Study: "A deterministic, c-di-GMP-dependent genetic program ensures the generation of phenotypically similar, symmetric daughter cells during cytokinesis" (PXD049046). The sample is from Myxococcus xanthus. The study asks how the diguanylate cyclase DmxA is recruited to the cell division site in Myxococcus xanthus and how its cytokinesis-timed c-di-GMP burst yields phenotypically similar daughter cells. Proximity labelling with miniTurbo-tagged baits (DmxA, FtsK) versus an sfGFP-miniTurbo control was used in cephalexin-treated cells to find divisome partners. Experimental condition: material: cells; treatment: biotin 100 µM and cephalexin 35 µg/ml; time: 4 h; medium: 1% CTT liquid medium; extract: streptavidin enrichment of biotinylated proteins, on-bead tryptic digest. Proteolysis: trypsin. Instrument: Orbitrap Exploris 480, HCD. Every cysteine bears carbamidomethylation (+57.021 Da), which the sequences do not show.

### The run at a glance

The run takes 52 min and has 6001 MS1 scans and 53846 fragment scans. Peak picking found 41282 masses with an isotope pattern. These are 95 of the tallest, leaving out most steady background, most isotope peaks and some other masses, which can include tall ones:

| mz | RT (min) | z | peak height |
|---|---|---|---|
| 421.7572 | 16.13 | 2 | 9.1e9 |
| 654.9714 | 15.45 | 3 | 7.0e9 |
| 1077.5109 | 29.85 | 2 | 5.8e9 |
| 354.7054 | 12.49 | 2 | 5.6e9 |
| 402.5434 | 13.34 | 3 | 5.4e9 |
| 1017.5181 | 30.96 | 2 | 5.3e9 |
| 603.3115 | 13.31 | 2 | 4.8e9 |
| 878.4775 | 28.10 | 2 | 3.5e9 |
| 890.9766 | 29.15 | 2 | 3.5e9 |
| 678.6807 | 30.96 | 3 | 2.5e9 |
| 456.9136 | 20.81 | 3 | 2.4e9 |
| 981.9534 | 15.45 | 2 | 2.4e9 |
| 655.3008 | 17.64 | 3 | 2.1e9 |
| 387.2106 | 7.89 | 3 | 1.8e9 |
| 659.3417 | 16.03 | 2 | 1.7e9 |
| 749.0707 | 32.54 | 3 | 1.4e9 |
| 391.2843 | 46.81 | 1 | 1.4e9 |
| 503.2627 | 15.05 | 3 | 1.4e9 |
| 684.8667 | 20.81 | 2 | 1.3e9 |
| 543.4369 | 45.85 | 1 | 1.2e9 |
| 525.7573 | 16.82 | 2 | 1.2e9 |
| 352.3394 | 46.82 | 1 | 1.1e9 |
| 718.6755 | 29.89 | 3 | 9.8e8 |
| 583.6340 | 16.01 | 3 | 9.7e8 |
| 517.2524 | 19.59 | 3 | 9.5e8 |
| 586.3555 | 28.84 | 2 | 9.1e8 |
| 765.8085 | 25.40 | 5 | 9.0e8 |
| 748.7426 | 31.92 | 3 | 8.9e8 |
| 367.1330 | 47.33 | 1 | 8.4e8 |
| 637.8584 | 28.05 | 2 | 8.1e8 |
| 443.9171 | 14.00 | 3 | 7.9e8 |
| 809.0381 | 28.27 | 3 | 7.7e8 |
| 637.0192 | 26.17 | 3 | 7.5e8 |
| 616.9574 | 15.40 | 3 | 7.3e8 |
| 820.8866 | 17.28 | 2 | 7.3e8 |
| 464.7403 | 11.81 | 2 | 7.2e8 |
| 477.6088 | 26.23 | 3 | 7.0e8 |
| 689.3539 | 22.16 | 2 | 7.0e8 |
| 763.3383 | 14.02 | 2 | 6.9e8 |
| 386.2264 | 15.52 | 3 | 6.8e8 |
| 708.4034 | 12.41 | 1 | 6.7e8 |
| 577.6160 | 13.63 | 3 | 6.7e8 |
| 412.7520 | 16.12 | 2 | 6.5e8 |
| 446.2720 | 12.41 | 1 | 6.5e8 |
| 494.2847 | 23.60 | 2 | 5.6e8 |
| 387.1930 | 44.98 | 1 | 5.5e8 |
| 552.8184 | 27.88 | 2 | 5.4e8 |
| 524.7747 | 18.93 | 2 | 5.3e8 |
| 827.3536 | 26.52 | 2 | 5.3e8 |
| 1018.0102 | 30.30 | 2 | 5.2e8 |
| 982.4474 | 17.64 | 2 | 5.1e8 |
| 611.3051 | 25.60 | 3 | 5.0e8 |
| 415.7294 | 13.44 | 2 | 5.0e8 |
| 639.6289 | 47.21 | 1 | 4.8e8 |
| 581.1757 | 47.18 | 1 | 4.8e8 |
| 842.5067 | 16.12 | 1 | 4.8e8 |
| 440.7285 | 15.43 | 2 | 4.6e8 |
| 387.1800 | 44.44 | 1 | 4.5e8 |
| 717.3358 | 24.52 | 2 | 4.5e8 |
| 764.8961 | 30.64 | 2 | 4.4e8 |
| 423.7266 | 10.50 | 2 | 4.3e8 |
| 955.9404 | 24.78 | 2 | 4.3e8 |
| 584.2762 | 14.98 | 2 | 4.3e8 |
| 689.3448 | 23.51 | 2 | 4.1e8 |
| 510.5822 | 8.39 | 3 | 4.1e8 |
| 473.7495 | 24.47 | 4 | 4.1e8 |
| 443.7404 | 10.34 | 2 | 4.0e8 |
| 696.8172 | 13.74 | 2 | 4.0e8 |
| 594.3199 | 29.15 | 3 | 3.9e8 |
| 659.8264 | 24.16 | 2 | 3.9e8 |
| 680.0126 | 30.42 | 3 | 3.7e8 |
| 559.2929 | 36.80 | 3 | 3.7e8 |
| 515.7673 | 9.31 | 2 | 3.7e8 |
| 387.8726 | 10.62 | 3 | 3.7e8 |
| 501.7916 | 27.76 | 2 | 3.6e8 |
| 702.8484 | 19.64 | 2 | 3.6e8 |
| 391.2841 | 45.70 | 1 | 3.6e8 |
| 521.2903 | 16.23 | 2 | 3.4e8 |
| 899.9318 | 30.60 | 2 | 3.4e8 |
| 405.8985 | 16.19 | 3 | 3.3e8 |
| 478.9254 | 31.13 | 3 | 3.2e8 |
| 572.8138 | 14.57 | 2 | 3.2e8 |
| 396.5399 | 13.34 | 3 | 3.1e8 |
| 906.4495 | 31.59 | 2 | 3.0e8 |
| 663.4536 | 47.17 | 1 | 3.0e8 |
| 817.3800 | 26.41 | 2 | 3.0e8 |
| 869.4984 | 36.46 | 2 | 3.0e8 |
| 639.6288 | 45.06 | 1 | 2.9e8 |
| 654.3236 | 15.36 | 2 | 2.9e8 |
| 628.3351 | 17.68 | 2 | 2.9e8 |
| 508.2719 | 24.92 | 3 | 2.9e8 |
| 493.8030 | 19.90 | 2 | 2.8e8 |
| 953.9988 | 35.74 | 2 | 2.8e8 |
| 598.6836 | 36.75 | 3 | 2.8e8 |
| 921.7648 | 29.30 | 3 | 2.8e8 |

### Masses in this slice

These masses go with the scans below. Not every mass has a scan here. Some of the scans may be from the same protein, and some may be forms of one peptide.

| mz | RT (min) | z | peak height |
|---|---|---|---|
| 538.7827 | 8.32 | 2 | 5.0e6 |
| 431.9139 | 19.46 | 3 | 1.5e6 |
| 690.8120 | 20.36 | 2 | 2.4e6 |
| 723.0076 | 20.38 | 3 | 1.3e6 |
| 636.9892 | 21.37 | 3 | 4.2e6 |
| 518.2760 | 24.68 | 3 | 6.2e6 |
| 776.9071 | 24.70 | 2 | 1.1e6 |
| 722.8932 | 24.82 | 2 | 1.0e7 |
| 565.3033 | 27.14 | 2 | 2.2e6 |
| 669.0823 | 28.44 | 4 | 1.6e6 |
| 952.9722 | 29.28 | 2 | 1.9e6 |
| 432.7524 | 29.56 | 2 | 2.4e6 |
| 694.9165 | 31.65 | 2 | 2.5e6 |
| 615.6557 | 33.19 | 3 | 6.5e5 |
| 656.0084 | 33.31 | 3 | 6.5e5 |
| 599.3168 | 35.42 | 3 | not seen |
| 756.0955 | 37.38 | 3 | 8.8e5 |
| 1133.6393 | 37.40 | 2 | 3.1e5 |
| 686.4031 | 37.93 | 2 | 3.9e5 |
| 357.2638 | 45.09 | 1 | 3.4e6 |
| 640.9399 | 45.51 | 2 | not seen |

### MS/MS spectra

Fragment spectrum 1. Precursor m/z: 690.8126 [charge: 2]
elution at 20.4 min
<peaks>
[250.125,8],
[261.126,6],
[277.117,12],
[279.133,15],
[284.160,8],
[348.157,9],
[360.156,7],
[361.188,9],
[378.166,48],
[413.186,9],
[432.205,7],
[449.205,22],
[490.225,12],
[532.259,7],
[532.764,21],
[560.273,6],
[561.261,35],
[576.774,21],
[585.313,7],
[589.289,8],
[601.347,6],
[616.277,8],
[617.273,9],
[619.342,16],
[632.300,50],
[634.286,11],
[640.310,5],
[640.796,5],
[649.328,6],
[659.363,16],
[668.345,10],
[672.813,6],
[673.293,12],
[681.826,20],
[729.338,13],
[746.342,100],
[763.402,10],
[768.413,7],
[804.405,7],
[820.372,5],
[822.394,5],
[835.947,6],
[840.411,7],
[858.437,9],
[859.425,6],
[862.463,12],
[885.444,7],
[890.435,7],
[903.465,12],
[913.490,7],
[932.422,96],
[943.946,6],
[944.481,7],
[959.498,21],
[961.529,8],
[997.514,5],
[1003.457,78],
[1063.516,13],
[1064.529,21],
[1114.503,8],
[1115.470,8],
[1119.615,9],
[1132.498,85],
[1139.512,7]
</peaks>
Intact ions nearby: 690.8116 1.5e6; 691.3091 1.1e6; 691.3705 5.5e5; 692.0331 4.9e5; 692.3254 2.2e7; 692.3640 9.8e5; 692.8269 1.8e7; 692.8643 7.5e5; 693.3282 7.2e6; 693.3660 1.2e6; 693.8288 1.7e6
Fragment annotation: int(FE) at 277.117, int(FEA) at 348.157, b3-H2O at 360.156, y3 at 361.188, b3 at 378.166, b4 at 449.205, y4 at 490.225, y5 at 561.261, b5-H2O at 617.273, y6 at 632.300, y7 at 746.342, b7 at 820.372, y8 at 932.422, y9 at 1003.457, y10-H2O at 1114.503, y10-NH3 at 1115.470, y10 at 1132.498
Assignment: TFEAWNAAEDAR - 0.99
From: Tim44-like domain-containing protein (MXAN_3756, Q1D5Y5)

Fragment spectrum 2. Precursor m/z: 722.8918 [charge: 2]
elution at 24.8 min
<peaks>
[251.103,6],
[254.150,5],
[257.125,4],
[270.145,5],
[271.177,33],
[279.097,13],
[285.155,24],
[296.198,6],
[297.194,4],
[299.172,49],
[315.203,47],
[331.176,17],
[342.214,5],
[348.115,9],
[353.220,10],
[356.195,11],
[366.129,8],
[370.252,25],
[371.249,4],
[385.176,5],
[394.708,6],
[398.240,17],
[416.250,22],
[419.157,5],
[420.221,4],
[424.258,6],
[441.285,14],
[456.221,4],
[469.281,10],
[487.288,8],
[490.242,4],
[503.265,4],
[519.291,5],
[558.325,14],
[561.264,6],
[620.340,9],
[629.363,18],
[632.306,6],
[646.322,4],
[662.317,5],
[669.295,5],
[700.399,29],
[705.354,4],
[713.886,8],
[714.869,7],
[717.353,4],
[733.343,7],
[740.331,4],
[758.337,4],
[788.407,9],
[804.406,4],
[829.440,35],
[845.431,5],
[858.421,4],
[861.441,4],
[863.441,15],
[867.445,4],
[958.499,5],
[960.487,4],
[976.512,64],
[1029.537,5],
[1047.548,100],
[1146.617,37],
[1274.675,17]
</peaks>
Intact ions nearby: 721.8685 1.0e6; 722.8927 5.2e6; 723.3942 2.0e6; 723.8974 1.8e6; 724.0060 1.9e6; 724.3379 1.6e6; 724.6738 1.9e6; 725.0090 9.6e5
Fragment annotation: int(ATP) at 270.145, a4 at 271.177, int(AAAA) at 285.155, y3-H2O at 297.194, b4 at 299.172, y3 at 315.203, b5 at 398.240, y4 at 416.250, a6 at 441.285, b6 at 469.281, y5 at 487.288, y6 at 558.325, y7 at 629.363, y8 at 700.399, parent-H2O^2 at 713.886, y9 at 829.440, b11 at 958.499, y10 at 976.512, b12 at 1029.537, y11 at 1047.548, y12 at 1146.617, y14 at 1274.675
Assignment: GIGAVAFEAAAATPAK - 0.99
From: 6,7-dimethyl-8-ribityllumazine synthase (ribH, Q1D349)

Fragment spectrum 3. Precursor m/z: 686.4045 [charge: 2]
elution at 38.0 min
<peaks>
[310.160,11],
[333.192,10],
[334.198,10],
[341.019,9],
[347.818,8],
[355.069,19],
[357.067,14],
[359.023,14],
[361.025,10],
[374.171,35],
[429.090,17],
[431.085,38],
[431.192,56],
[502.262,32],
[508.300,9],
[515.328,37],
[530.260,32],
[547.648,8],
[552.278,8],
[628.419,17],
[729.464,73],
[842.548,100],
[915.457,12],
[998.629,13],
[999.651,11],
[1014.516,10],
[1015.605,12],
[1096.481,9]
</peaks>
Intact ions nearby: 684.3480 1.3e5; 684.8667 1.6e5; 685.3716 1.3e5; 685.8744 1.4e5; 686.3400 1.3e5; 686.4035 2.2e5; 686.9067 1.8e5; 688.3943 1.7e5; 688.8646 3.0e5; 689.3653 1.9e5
Fragment annotation: b3 at 374.171, b4 at 431.192, a5 at 502.262, y5 at 515.328, b5 at 530.260, y6 at 628.419, y7 at 729.464, y8 at 842.548, y10 at 998.629
Assignment: (-17.03)-QYVGVITLGAVIR - 0.99
From: 6,7-dimethyl-8-ribityllumazine synthase (ribH, Q1D349)

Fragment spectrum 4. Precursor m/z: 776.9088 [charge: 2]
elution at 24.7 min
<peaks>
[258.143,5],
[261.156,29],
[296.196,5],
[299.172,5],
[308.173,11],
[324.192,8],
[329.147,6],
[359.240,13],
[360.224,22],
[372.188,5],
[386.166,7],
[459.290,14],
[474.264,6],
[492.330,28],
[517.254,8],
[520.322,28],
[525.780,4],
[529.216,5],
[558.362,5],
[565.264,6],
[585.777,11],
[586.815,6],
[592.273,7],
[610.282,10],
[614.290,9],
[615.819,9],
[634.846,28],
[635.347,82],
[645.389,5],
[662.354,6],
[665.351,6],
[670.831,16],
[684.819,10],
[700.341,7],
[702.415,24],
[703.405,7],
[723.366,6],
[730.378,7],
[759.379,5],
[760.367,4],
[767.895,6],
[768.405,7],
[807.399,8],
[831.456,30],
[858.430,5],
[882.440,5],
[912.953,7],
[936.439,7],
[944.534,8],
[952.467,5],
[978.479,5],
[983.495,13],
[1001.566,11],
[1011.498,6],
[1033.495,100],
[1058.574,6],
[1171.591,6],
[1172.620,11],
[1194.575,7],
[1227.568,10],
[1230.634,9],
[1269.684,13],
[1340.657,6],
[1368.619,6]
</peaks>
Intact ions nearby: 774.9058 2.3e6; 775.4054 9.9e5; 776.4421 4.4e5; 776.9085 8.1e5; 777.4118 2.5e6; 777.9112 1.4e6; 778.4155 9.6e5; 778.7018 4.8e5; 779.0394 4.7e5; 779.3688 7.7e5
Fragment annotation: int(LGH) at 308.173, y3 at 359.240, y4 at 474.264, a5 at 492.330, y9^2 at 517.254, b5 at 520.322, y10^2 at 585.777, y11^2 at 614.290, y12^2 at 670.831, parent-H2O^2 at 767.895, parent-NH3^2 at 768.405, y7 at 807.399, y8 at 936.439, y9 at 1033.495, b11 at 1194.575, y11 at 1227.568, y12 at 1340.657
Assignment: LVLGHPEAFDDIAR - 0.99
From: Succinate dehydrogenase (BHS09_05505, A0AAE6KQR7)

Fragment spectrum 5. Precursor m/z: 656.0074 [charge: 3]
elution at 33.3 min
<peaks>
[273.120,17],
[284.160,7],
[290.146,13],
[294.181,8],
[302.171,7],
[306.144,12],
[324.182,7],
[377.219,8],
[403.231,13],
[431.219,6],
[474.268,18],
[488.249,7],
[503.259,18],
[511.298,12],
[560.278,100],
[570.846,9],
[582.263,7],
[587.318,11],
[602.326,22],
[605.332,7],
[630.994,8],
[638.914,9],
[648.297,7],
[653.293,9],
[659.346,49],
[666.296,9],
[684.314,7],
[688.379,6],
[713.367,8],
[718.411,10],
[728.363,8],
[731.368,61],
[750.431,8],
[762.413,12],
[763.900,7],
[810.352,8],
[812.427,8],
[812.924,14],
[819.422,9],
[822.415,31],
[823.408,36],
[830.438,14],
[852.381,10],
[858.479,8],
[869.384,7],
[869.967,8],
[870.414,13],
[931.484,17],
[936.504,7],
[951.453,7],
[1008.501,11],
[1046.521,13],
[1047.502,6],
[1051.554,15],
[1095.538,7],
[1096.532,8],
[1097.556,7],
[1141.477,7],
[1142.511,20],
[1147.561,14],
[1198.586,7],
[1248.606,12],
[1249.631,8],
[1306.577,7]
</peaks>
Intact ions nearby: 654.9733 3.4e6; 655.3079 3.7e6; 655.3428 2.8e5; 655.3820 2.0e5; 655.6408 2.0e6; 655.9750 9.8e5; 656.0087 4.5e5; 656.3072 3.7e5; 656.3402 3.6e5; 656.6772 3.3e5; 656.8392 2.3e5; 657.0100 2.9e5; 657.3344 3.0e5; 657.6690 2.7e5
Fragment annotation: y2-NH3 at 273.120, b3-H2O at 284.160, y2 at 290.146, b3 at 302.171, int(TFG) at 306.144, y3 at 403.231, y4 at 474.268, b5-H2O at 488.249, b6-H2O at 587.318, y5 at 602.326, b6 at 605.332, b7 at 718.411, y6 at 731.368, y7-H2O at 812.427, y7 at 830.438, y8 at 931.484, y9 at 1046.521, y10 at 1147.561, y11 at 1248.606
Assignment: TVTFGVLTTDTVEQAIDR - 0.99
From: 6,7-dimethyl-8-ribityllumazine synthase (ribH, Q1D349)
Probably co-isolated: NAHSATTWSGQYVGGAEAR/3 at m/z 654.97, with y5 at 503.259, y6 at 560.278, b6 at 582.263, y7 at 659.346, y8 at 822.415

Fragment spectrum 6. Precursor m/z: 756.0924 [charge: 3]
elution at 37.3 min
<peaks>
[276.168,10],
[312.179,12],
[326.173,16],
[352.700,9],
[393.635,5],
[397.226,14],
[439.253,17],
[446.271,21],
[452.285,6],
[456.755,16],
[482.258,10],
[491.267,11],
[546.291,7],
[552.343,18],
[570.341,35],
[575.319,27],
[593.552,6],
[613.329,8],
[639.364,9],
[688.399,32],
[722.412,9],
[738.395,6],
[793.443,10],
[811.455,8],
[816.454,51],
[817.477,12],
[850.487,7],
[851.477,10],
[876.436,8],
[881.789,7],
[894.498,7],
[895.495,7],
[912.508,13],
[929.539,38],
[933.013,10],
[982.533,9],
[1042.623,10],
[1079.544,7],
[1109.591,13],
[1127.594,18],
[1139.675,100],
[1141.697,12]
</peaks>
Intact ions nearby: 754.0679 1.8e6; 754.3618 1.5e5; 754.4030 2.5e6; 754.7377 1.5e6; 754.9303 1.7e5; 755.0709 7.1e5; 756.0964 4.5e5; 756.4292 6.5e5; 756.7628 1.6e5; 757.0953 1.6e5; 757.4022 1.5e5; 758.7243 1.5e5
Fragment annotation: y2 at 276.168, b3 at 326.173, b4 at 439.253, y4 at 446.271, int(QPLL) at 452.285, y8-NH3^2 at 456.755, b5 at 552.343, y10^2 at 570.341, y5 at 575.319, b6 at 639.364, y6 at 688.399, b7-H2O at 722.412, b8-H2O at 793.443, b8 at 811.455, y7 at 816.454, b9-H2O at 894.498, b9-H2O 13C at 895.495, b9 at 912.508, y8 at 929.539, y9 at 1042.623, b11-H2O at 1109.591, b11 at 1127.594, y10 at 1139.675
Assignment: PEVLLSTATSQPLLQLEGLTR - 0.99
From: ABC transporter ATP-binding protein (HNV28_35485, A0A7Y4IQP2)

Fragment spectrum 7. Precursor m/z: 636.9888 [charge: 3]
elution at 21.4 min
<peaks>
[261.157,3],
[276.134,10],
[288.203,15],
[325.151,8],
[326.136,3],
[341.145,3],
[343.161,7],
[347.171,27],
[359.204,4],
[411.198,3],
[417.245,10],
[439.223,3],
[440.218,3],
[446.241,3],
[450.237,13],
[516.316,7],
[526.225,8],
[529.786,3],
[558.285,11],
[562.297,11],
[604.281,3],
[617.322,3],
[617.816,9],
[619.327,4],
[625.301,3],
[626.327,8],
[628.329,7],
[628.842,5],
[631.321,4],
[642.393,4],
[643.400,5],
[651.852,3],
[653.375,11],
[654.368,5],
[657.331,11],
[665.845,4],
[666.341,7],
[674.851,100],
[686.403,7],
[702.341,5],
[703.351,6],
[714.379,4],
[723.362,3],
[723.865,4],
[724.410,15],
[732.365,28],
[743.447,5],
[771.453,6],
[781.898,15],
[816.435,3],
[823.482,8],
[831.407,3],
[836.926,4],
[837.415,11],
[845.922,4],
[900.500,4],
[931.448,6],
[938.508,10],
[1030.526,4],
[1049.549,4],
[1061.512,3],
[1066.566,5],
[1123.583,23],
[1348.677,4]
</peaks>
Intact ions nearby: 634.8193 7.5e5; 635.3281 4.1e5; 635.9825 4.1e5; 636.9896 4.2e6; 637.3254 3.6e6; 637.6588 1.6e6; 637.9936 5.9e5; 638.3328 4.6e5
Fragment annotation: int(FQ) at 276.134, y2 at 288.203, int(DPQ) at 341.145, int(QVD) at 343.161, b3 at 347.171, int(PQGQ) at 411.198, y3 at 417.245, b4 at 446.241, y4 at 516.316, int(PQGQD) at 526.225, y10^2 at 562.297, y11-H2O^2 at 617.322, y11-NH3^2 at 617.816, y11^2 at 626.327, parent-NH3^3 at 631.321, y5 at 653.375, y12-H2O^2 at 665.845, y12-NH3^2 at 666.341, y12^2 at 674.851, y13-H2O^2 at 723.362, y13-H2O^2 13C at 723.865, y6 at 724.410, y13^2 at 732.365, y14^2 at 781.898, y7 at 823.482, y15-H2O^2 at 836.926, y15-NH3^2 at 837.415, y15^2 at 845.922, y8 at 938.508, y9-NH3 at 1049.549, y9 at 1066.566, y10 at 1123.583
Assignment: AFQVDPQGQDVAHVEIR - 0.99
From: Tim44-like domain-containing protein (MXAN_3756, Q1D5Y5)

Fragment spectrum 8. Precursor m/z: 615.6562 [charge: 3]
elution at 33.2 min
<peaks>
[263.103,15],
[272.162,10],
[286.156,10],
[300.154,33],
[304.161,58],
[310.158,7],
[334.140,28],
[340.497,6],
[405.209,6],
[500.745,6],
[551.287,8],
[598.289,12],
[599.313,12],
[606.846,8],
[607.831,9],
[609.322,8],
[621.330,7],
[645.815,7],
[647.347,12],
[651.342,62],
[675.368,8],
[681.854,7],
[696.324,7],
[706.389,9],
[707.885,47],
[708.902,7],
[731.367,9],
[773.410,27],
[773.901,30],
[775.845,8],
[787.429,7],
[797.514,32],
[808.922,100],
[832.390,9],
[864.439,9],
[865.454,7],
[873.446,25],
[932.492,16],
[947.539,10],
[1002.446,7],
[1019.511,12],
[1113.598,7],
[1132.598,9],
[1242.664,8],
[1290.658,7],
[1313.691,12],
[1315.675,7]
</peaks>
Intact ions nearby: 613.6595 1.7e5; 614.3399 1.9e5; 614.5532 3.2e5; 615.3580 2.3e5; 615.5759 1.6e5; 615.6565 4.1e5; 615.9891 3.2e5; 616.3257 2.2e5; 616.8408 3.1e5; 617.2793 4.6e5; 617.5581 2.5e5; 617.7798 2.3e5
Fragment annotation: a3 at 272.162, b3 at 300.154, y2 at 304.161, y10^2 at 551.287, y11-NH3^2 at 599.313, y11^2 at 607.831, y12^2 at 651.342, y13^2 at 707.885, y14^2 at 773.410, y15^2 at 808.922, y16-H2O^2 at 864.439, y16^2 at 873.446
Assignment: VEAMLSLIGLADRGDER - 0.99
From: ABC transporter ATP-binding protein (HNV28_35485, A0A7Y4IQP2)

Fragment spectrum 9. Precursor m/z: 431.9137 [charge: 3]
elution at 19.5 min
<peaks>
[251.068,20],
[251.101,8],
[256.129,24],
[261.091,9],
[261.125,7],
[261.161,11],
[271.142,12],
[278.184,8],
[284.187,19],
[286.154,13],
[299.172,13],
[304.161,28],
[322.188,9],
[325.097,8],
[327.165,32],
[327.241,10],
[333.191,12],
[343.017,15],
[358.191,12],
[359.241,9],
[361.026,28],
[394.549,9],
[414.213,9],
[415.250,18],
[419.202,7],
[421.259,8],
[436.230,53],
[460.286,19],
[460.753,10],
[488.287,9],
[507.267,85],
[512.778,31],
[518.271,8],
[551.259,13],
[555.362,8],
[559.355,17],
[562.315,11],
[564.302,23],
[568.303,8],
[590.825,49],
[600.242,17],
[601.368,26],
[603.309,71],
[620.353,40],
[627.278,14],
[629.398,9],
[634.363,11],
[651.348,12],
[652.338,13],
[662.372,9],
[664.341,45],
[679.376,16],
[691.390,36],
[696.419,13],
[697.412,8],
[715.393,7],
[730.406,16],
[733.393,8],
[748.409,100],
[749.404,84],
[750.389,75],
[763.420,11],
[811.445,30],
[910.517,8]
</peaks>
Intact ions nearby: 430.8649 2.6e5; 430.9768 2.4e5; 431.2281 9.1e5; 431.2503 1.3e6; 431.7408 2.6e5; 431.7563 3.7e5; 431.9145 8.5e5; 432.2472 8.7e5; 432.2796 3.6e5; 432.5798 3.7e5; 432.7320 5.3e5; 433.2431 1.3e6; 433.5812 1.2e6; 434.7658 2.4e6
Fragment annotation: y4 at 460.286, y9^2 at 512.778, y5 at 559.355, y10^2 at 562.315, y11^2 at 590.825, y6-NH3 at 679.376, y6 at 696.419, y7 at 811.445, y8 at 910.517
Assignment: LGVNVDHVATLR - 0.90
From: Pyridoxine 5'-phosphate synthase (pdxJ, A0AAE6G1L9)

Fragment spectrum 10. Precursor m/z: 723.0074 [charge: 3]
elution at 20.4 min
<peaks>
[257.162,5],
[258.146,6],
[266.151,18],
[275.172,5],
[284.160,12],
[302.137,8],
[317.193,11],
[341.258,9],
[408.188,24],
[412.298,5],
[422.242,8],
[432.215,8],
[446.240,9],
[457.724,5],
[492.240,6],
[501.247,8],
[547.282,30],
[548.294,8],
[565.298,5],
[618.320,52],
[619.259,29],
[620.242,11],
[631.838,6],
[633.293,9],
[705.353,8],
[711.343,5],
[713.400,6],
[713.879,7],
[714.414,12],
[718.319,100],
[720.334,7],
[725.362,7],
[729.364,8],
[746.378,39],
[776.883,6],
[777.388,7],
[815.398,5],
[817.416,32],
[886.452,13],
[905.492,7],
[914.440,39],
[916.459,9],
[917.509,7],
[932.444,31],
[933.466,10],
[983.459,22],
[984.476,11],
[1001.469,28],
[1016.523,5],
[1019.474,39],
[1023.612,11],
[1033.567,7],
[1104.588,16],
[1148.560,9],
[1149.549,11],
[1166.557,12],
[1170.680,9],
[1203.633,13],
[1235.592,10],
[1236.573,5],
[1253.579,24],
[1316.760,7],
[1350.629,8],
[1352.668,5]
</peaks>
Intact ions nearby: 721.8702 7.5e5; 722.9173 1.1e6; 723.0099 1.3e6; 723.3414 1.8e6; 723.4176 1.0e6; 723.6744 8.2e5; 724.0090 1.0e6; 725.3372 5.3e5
Fragment annotation: int(PVS-H2O) at 266.151, int(PVS) at 284.160, int(ATE) at 302.137, y3 at 317.193, b7^2 at 408.188, y4 at 446.240, b8^2 at 457.724, b9-H2O^2 at 492.240, b9^2 at 501.247, y5 at 547.282, y6 at 618.320, b5 at 619.259, b6 at 718.319, y14^2 at 725.362, y7-NH3 at 729.364, y7 at 746.378, y8 at 817.416, a8 at 886.452, b8 at 914.440, y9 at 932.444, b9-H2O at 983.459, b9 at 1001.469, y10 at 1019.474, b10 at 1148.560, y11 at 1166.557, b11 at 1235.592, y12-NH3 at 1236.573, y12 at 1253.579, y13 at 1352.668
Assignment: MRDTDVPVSFSDAQATEAAR - 0.99
From: Tim44-like domain-containing protein (MXAN_3756, Q1D5Y5)

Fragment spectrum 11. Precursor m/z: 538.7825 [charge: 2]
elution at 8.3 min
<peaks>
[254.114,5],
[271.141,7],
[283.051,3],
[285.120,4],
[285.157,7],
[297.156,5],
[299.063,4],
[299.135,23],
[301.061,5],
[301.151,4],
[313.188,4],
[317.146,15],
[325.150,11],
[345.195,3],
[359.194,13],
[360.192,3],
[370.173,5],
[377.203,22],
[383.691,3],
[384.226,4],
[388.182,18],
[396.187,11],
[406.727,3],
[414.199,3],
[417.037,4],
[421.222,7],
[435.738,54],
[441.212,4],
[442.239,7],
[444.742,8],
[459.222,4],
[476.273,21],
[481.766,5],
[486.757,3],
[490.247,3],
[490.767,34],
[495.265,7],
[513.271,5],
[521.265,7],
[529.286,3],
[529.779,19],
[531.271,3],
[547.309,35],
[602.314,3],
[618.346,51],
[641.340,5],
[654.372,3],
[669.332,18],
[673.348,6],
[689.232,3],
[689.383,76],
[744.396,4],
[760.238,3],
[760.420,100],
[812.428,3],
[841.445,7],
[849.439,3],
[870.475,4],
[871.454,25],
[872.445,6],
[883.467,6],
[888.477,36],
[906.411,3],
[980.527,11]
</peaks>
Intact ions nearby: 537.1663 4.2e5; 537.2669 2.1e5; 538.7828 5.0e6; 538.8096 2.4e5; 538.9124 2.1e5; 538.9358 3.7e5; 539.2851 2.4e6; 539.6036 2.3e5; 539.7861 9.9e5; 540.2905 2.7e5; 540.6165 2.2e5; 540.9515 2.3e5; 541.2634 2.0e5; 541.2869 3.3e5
Fragment annotation: int(QAA) at 271.141, int(AAAA) at 285.157, b3-H2O at 299.135, int(TQA) at 301.151, int(AAAV) at 313.188, b3 at 317.146, y7^2 at 345.195, y3-H2O at 359.194, b4-H2O at 370.173, y3 at 377.203, b4 at 388.182, y9-H2O^2 at 435.738, b5-H2O at 441.212, y9^2 at 444.742, b5 at 459.222, y4 at 476.273, y10-NH3^2 at 486.757, y10^2 at 495.265, parent-H2O^2 at 529.779, y5 at 547.309, y6 at 618.346, y7 at 689.383, y8 at 760.420, y9-H2O at 870.475, y9-NH3 at 871.454, y9 at 888.477
Assignment: STQAAAAVETK - 0.99
From: Succinate dehydrogenase (BHS09_05505, A0AAE6KQR7)

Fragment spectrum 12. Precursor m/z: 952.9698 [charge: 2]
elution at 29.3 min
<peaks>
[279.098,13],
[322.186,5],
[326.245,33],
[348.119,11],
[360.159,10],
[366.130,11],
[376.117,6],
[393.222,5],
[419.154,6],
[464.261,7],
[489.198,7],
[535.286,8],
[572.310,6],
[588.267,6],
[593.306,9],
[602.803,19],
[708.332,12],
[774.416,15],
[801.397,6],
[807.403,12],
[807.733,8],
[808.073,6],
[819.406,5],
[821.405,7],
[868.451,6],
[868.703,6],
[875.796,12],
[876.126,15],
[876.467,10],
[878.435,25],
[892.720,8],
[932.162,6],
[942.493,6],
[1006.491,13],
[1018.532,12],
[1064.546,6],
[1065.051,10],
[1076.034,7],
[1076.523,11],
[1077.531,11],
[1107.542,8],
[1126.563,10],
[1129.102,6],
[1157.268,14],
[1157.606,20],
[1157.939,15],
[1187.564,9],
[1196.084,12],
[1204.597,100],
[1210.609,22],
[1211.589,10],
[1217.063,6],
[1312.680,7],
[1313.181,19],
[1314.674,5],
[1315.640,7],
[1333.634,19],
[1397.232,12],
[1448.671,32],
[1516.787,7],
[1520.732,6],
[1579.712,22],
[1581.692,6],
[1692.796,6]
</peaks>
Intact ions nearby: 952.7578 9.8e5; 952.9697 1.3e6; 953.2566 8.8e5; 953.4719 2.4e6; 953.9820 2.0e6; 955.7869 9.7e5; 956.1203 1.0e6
Fragment annotation: y2 at 322.186, b3 at 326.245, int(LMD) at 360.159, int(MDE) at 376.117, y3 at 393.222, y4 at 464.261, int(LMDE) at 489.198, b5 at 572.310, y5 at 593.306, y11^2 at 602.803, y6 at 708.332, y7 at 821.405, y8 at 878.435, y9 at 1006.491, y10 at 1107.542, y11-NH3 at 1187.564, y11 at 1204.597, y12-H2O at 1315.640, y12 at 1333.634, y13 at 1448.671, y14 at 1579.712, y15 at 1692.796
Assignment: VLLMDEPTQGLDEAAFR - 0.99
From: ABC transporter ATP-binding protein (HNV28_35485, A0A7Y4IQP2)

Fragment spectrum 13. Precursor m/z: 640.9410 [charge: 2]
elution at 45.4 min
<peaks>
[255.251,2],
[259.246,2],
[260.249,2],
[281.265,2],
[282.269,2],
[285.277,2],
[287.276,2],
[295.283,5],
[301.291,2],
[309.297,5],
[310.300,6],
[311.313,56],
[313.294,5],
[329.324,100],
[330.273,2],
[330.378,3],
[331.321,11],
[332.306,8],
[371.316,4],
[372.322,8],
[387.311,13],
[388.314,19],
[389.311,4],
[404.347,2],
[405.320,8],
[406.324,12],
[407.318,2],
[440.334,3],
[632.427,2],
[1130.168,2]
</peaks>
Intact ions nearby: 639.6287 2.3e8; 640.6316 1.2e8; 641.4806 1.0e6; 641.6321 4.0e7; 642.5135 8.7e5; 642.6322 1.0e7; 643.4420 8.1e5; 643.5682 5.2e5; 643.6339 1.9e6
Fragment annotation: no ion series assigned
Assignment: no peptide assigned

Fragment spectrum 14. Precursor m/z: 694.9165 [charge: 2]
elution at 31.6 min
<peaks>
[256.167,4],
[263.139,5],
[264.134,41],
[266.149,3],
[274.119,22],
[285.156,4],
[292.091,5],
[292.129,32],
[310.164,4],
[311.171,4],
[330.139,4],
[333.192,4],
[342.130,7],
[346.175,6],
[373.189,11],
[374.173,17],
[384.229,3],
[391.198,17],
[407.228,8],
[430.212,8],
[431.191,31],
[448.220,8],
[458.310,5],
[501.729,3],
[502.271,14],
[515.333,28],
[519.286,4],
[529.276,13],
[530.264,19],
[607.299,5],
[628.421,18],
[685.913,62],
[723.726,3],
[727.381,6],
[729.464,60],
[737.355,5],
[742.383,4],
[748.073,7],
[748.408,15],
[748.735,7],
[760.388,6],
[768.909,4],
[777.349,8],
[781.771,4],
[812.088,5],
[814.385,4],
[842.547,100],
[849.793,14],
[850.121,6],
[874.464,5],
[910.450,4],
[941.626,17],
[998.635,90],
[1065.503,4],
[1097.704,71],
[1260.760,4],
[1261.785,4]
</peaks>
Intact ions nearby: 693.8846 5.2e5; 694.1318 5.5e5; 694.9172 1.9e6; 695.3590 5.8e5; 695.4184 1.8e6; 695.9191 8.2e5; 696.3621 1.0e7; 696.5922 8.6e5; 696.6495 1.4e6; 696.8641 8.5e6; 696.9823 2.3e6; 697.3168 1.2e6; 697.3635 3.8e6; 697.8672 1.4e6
Against scan 3, this peptide measures about 17.02 Da heavier. The peaks in common include that scan's y5, y6, y7, y8 and y10. Moved by the same mass: that scan's b3 to 391.198, b4 to 448.220.
Fragment annotation: int(VGV) at 256.167, int(YV) at 263.139, a2 at 264.134, b2-H2O at 274.119, b2 at 292.129, b3-H2O at 373.189, b3-NH3 at 374.173, b3 at 391.198, b4-H2O at 430.212, b4-NH3 at 431.191, b4 at 448.220, y4 at 458.310, y5 at 515.333, b5-H2O at 529.276, b5-NH3 at 530.264, y6 at 628.421, parent-H2O^2 at 685.913, y7 at 729.464, y8 at 842.547, y9 at 941.626, y10 at 998.635, y11 at 1097.704, y12 at 1260.760
Assignment: QYVGVITLGAVIR - 0.99
From: 6,7-dimethyl-8-ribityllumazine synthase (ribH, Q1D349)

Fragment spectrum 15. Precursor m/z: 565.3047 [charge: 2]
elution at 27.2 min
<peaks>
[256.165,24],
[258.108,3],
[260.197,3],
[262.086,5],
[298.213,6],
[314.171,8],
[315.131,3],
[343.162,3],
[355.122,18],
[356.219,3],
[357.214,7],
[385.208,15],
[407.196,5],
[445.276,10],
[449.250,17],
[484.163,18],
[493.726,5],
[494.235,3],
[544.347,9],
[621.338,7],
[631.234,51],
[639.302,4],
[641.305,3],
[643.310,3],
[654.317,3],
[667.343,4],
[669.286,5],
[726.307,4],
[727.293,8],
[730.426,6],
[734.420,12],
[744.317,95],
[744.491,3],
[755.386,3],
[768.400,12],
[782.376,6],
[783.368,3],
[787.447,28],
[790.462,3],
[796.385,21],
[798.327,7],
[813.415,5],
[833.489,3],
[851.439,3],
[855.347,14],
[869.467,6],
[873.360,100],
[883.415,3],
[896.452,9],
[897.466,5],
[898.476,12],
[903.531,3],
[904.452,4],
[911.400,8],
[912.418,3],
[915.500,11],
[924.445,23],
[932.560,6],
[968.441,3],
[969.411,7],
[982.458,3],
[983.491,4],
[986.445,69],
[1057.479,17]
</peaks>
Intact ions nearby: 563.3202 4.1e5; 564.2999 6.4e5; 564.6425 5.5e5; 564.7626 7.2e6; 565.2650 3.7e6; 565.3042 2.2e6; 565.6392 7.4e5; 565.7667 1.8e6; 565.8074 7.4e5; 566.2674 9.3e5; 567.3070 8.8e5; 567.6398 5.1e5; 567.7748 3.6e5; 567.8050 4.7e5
Fragment annotation: y2 at 260.197, b3 at 343.162, y4 at 445.276, y5 at 544.347, y6 at 730.426, y7 at 787.447, y8-NH3 at 898.476, y8 at 915.500, b9 at 983.491
Assignment: DVQGWVNALK - 0.90
From: Tim44-like domain-containing protein (MXAN_3756, Q1D5Y5)

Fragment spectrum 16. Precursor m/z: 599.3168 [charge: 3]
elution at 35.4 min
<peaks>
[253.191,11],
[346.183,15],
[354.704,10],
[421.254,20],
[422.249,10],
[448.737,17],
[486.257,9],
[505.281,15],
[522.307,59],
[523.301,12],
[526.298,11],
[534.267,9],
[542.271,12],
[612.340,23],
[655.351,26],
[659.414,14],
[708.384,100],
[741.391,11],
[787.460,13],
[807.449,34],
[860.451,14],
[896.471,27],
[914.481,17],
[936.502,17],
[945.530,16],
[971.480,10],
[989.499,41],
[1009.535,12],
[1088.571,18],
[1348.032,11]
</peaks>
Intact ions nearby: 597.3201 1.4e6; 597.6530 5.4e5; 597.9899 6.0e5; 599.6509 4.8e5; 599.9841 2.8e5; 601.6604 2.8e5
Fragment annotation: y5-NH3^2 at 346.183, y5^2 at 354.704, y3 at 421.254, b9-H2O^2 at 486.257, y4-NH3 at 505.281, y4 at 522.307, b5-H2O at 523.301, b6 at 612.340, y5 at 708.384, b7-H2O at 741.391, y6 at 807.449, b8 at 860.451, y7 at 936.502, b9-H2O at 971.480, b9 at 989.499, b10 at 1088.571
Assignment: KVPSEAFTEVWTFVR - 0.90
From: Tim44-like domain-containing protein (MXAN_3756, Q1D5Y5)

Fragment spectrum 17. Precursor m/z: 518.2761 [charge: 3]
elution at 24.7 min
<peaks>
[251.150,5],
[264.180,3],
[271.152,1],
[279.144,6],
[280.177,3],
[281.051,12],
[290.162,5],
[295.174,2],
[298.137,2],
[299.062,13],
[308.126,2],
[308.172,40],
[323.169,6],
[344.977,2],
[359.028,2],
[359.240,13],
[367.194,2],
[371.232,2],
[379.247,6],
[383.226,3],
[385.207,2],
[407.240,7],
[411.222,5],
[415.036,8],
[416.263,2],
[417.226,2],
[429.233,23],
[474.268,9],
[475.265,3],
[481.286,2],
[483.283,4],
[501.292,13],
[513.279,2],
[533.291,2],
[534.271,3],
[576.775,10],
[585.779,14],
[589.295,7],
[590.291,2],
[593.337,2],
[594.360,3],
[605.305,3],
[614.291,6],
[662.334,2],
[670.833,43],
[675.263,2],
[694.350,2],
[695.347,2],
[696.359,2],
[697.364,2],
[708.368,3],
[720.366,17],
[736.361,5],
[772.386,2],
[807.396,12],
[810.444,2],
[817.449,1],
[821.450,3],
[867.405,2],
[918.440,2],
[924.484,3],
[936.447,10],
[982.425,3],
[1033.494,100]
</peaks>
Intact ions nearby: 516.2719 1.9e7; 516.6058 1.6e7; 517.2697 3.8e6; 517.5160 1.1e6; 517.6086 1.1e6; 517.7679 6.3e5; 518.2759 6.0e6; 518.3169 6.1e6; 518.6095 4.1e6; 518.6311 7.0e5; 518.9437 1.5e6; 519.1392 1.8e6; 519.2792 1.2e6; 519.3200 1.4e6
Same neutral mass as scan 4, at another charge and at about the same time. The peaks in common include scan 4's y3, y4, y7, y8, y9, y10^2, y11^2 and y12^2.
Fragment annotation: int(PEA) at 298.137, int(LGH) at 308.172, y3 at 359.240, int(VLGH) at 407.240, y4 at 474.268, y10-H2O^2 at 576.775, y10^2 at 585.779, y5 at 589.295, y11^2 at 614.291, y12^2 at 670.833, int(PEAFDD) at 675.263, y13^2 at 720.366, y6 at 736.361, y7 at 807.396, b8 at 817.449, y8 at 936.447, y9 at 1033.494
Assignment: LVLGHPEAFDDIAR - 0.99
From: Succinate dehydrogenase (BHS09_05505, A0AAE6KQR7)

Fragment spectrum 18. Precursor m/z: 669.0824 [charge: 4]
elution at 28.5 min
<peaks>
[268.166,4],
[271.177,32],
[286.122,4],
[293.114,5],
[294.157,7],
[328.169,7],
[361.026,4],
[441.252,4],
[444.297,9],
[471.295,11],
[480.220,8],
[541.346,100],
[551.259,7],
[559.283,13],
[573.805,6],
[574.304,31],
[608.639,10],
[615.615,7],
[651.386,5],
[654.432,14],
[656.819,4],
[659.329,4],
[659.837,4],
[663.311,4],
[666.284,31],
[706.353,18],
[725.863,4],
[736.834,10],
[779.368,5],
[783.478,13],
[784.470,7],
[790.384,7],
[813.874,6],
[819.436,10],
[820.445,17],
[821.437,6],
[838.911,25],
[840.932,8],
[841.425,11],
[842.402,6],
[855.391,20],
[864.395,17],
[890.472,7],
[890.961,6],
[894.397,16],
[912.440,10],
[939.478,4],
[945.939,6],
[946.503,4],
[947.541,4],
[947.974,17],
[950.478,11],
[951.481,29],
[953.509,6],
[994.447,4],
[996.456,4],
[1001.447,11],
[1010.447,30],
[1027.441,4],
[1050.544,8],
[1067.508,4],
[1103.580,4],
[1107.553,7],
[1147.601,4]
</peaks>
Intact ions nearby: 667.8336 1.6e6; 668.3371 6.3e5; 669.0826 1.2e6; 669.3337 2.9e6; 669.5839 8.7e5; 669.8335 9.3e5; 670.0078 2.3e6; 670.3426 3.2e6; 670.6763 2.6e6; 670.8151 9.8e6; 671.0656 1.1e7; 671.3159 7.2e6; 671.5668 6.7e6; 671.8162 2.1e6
Fragment annotation: int(LPG) at 268.166, y5^2 at 271.177, int(YE) at 293.114, b3 at 294.157, y4 at 444.297, b5 at 480.220, y5 at 541.346, b6 at 551.259, y6 at 654.432, b12^2 at 656.819, b7 at 666.284, b13^2 at 736.834, b8 at 779.368, y7 at 783.478, b15^2 at 813.874, y14^2 at 840.932, b16-H2O^2 at 855.391, b16^2 at 864.395, y15^2 at 890.472, b9 at 894.397, y16-NH3^2 at 939.478, b17^2 at 945.939, y16^2 at 947.974, b18-H2O^2 at 1001.447, b18^2 at 1010.447
Assignment: HGVADADIDVYRCPGTYELPGLVR - 0.99
From: 6,7-dimethyl-8-ribityllumazine synthase (ribH, Q1D349)
Probably co-isolated: GMPVMIFPEGTR/2 at m/z 667.83, with b3 at 286.122, y5 at 559.283, y6 at 706.353, y7 at 819.436, y8 at 950.478

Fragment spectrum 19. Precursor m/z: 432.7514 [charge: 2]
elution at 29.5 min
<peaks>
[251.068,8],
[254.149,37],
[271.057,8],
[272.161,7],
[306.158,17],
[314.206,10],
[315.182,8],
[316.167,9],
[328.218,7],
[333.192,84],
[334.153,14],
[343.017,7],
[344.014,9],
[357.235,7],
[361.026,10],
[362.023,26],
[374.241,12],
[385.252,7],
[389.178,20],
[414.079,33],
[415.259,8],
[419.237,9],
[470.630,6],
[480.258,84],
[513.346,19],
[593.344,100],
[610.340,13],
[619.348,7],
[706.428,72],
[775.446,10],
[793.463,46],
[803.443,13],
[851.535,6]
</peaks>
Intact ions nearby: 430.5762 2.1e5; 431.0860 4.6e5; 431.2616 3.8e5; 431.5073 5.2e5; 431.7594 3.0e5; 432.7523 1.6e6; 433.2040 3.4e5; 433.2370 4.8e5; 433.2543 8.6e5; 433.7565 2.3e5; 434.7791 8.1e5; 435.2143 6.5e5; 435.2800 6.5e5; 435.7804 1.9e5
Fragment annotation: b3-H2O at 254.149, b3 at 272.161, int(FW-CO) at 306.158, int(SLL) at 314.206, y2-H2O at 315.182, y2-NH3 at 316.167, y2 at 333.192, int(FW) at 334.153, int(LLF) at 374.241, y3 at 480.258, y4 at 593.344, y5 at 706.428, y6-H2O at 775.446, y6 at 793.463
Assignment: ASLLFWK - 0.99
From: Tim44-like domain-containing protein (MXAN_3756, Q1D5Y5)

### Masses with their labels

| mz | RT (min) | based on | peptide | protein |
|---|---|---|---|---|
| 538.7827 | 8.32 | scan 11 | STQAAAAVETK | Succinate dehydrogenase (A0AAE6KQR7) |
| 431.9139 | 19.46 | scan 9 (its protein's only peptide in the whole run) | LGVNVDHVATLR | pdxJ (rests on one peptide) |
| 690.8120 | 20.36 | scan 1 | TFEAWNAAEDAR | Tim44-like domain-containing protein (Q1D5Y5) |
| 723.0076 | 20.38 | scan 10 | MRDTDVPVSFSDAQATEAAR | Tim44-like domain-containing protein (Q1D5Y5) |
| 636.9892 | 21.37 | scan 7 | AFQVDPQGQDVAHVEIR | Tim44-like domain-containing protein (Q1D5Y5) |
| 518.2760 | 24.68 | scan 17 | LVLGHPEAFDDIAR | Succinate dehydrogenase (A0AAE6KQR7) |
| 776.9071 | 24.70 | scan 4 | LVLGHPEAFDDIAR | Succinate dehydrogenase (A0AAE6KQR7) |
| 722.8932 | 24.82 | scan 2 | GIGAVAFEAAAATPAK | ribH |
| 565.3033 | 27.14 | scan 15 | DVQGWVNALK | Tim44-like domain-containing protein (Q1D5Y5) |
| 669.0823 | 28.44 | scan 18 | HGVADADIDVYRCPGTYELPGLVR | ribH |
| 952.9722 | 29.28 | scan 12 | VLLMDEPTQGLDEAAFR | ABC transporter ATP-binding protein (A0A7Y4IQP2) |
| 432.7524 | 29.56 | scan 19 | ASLLFWK | Tim44-like domain-containing protein (Q1D5Y5) |
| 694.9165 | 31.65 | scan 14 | QYVGVITLGAVIR | ribH |
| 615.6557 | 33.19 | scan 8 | VEAMLSLIGLADRGDER | ABC transporter ATP-binding protein (A0A7Y4IQP2) |
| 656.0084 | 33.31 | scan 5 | TVTFGVLTTDTVEQAIDR | ribH |
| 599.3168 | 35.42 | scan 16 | KVPSEAFTEVWTFVR | Tim44-like domain-containing protein (Q1D5Y5) |
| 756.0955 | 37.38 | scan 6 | PEVLLSTATSQPLLQLEGLTR | ABC transporter ATP-binding protein (A0A7Y4IQP2) |
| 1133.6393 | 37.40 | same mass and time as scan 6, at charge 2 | PEVLLSTATSQPLLQLEGLTR | ABC transporter ATP-binding protein (A0A7Y4IQP2) |
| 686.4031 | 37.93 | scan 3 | (-17.03)-QYVGVITLGAVIR | ribH |
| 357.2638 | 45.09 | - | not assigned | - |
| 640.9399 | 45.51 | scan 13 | not assigned | - |

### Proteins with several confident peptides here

- Scans 1, 7, 10, 15, 16 and 19: 6 peptides of Tim44-like domain-containing protein (MXAN_3756, Q1D5Y5). These scans cover residues 124-133, 225-259, 345-351, 404-420 and 503-514 of its 654 residues.
- Scans 2, 3, 5, 14 and 18: 4 peptides of 6,7-dimethyl-8-ribityllumazine synthase (ribH, Q1D349). These scans cover residues 42-65, 72-84 and 100-133 of its 167 residues.
- Scans 4, 11 and 17: 2 peptides of Succinate dehydrogenase (BHS09_05505, A0AAE6KQR7). These scans cover residues 2-12 and 130-143 of its 226 residues.
- Scans 6, 8 and 12: 3 peptides of ABC transporter ATP-binding protein (HNV28_35485, A0A7Y4IQP2). These scans cover residues 2-22, 126-142 and 166-182 of its 330 residues.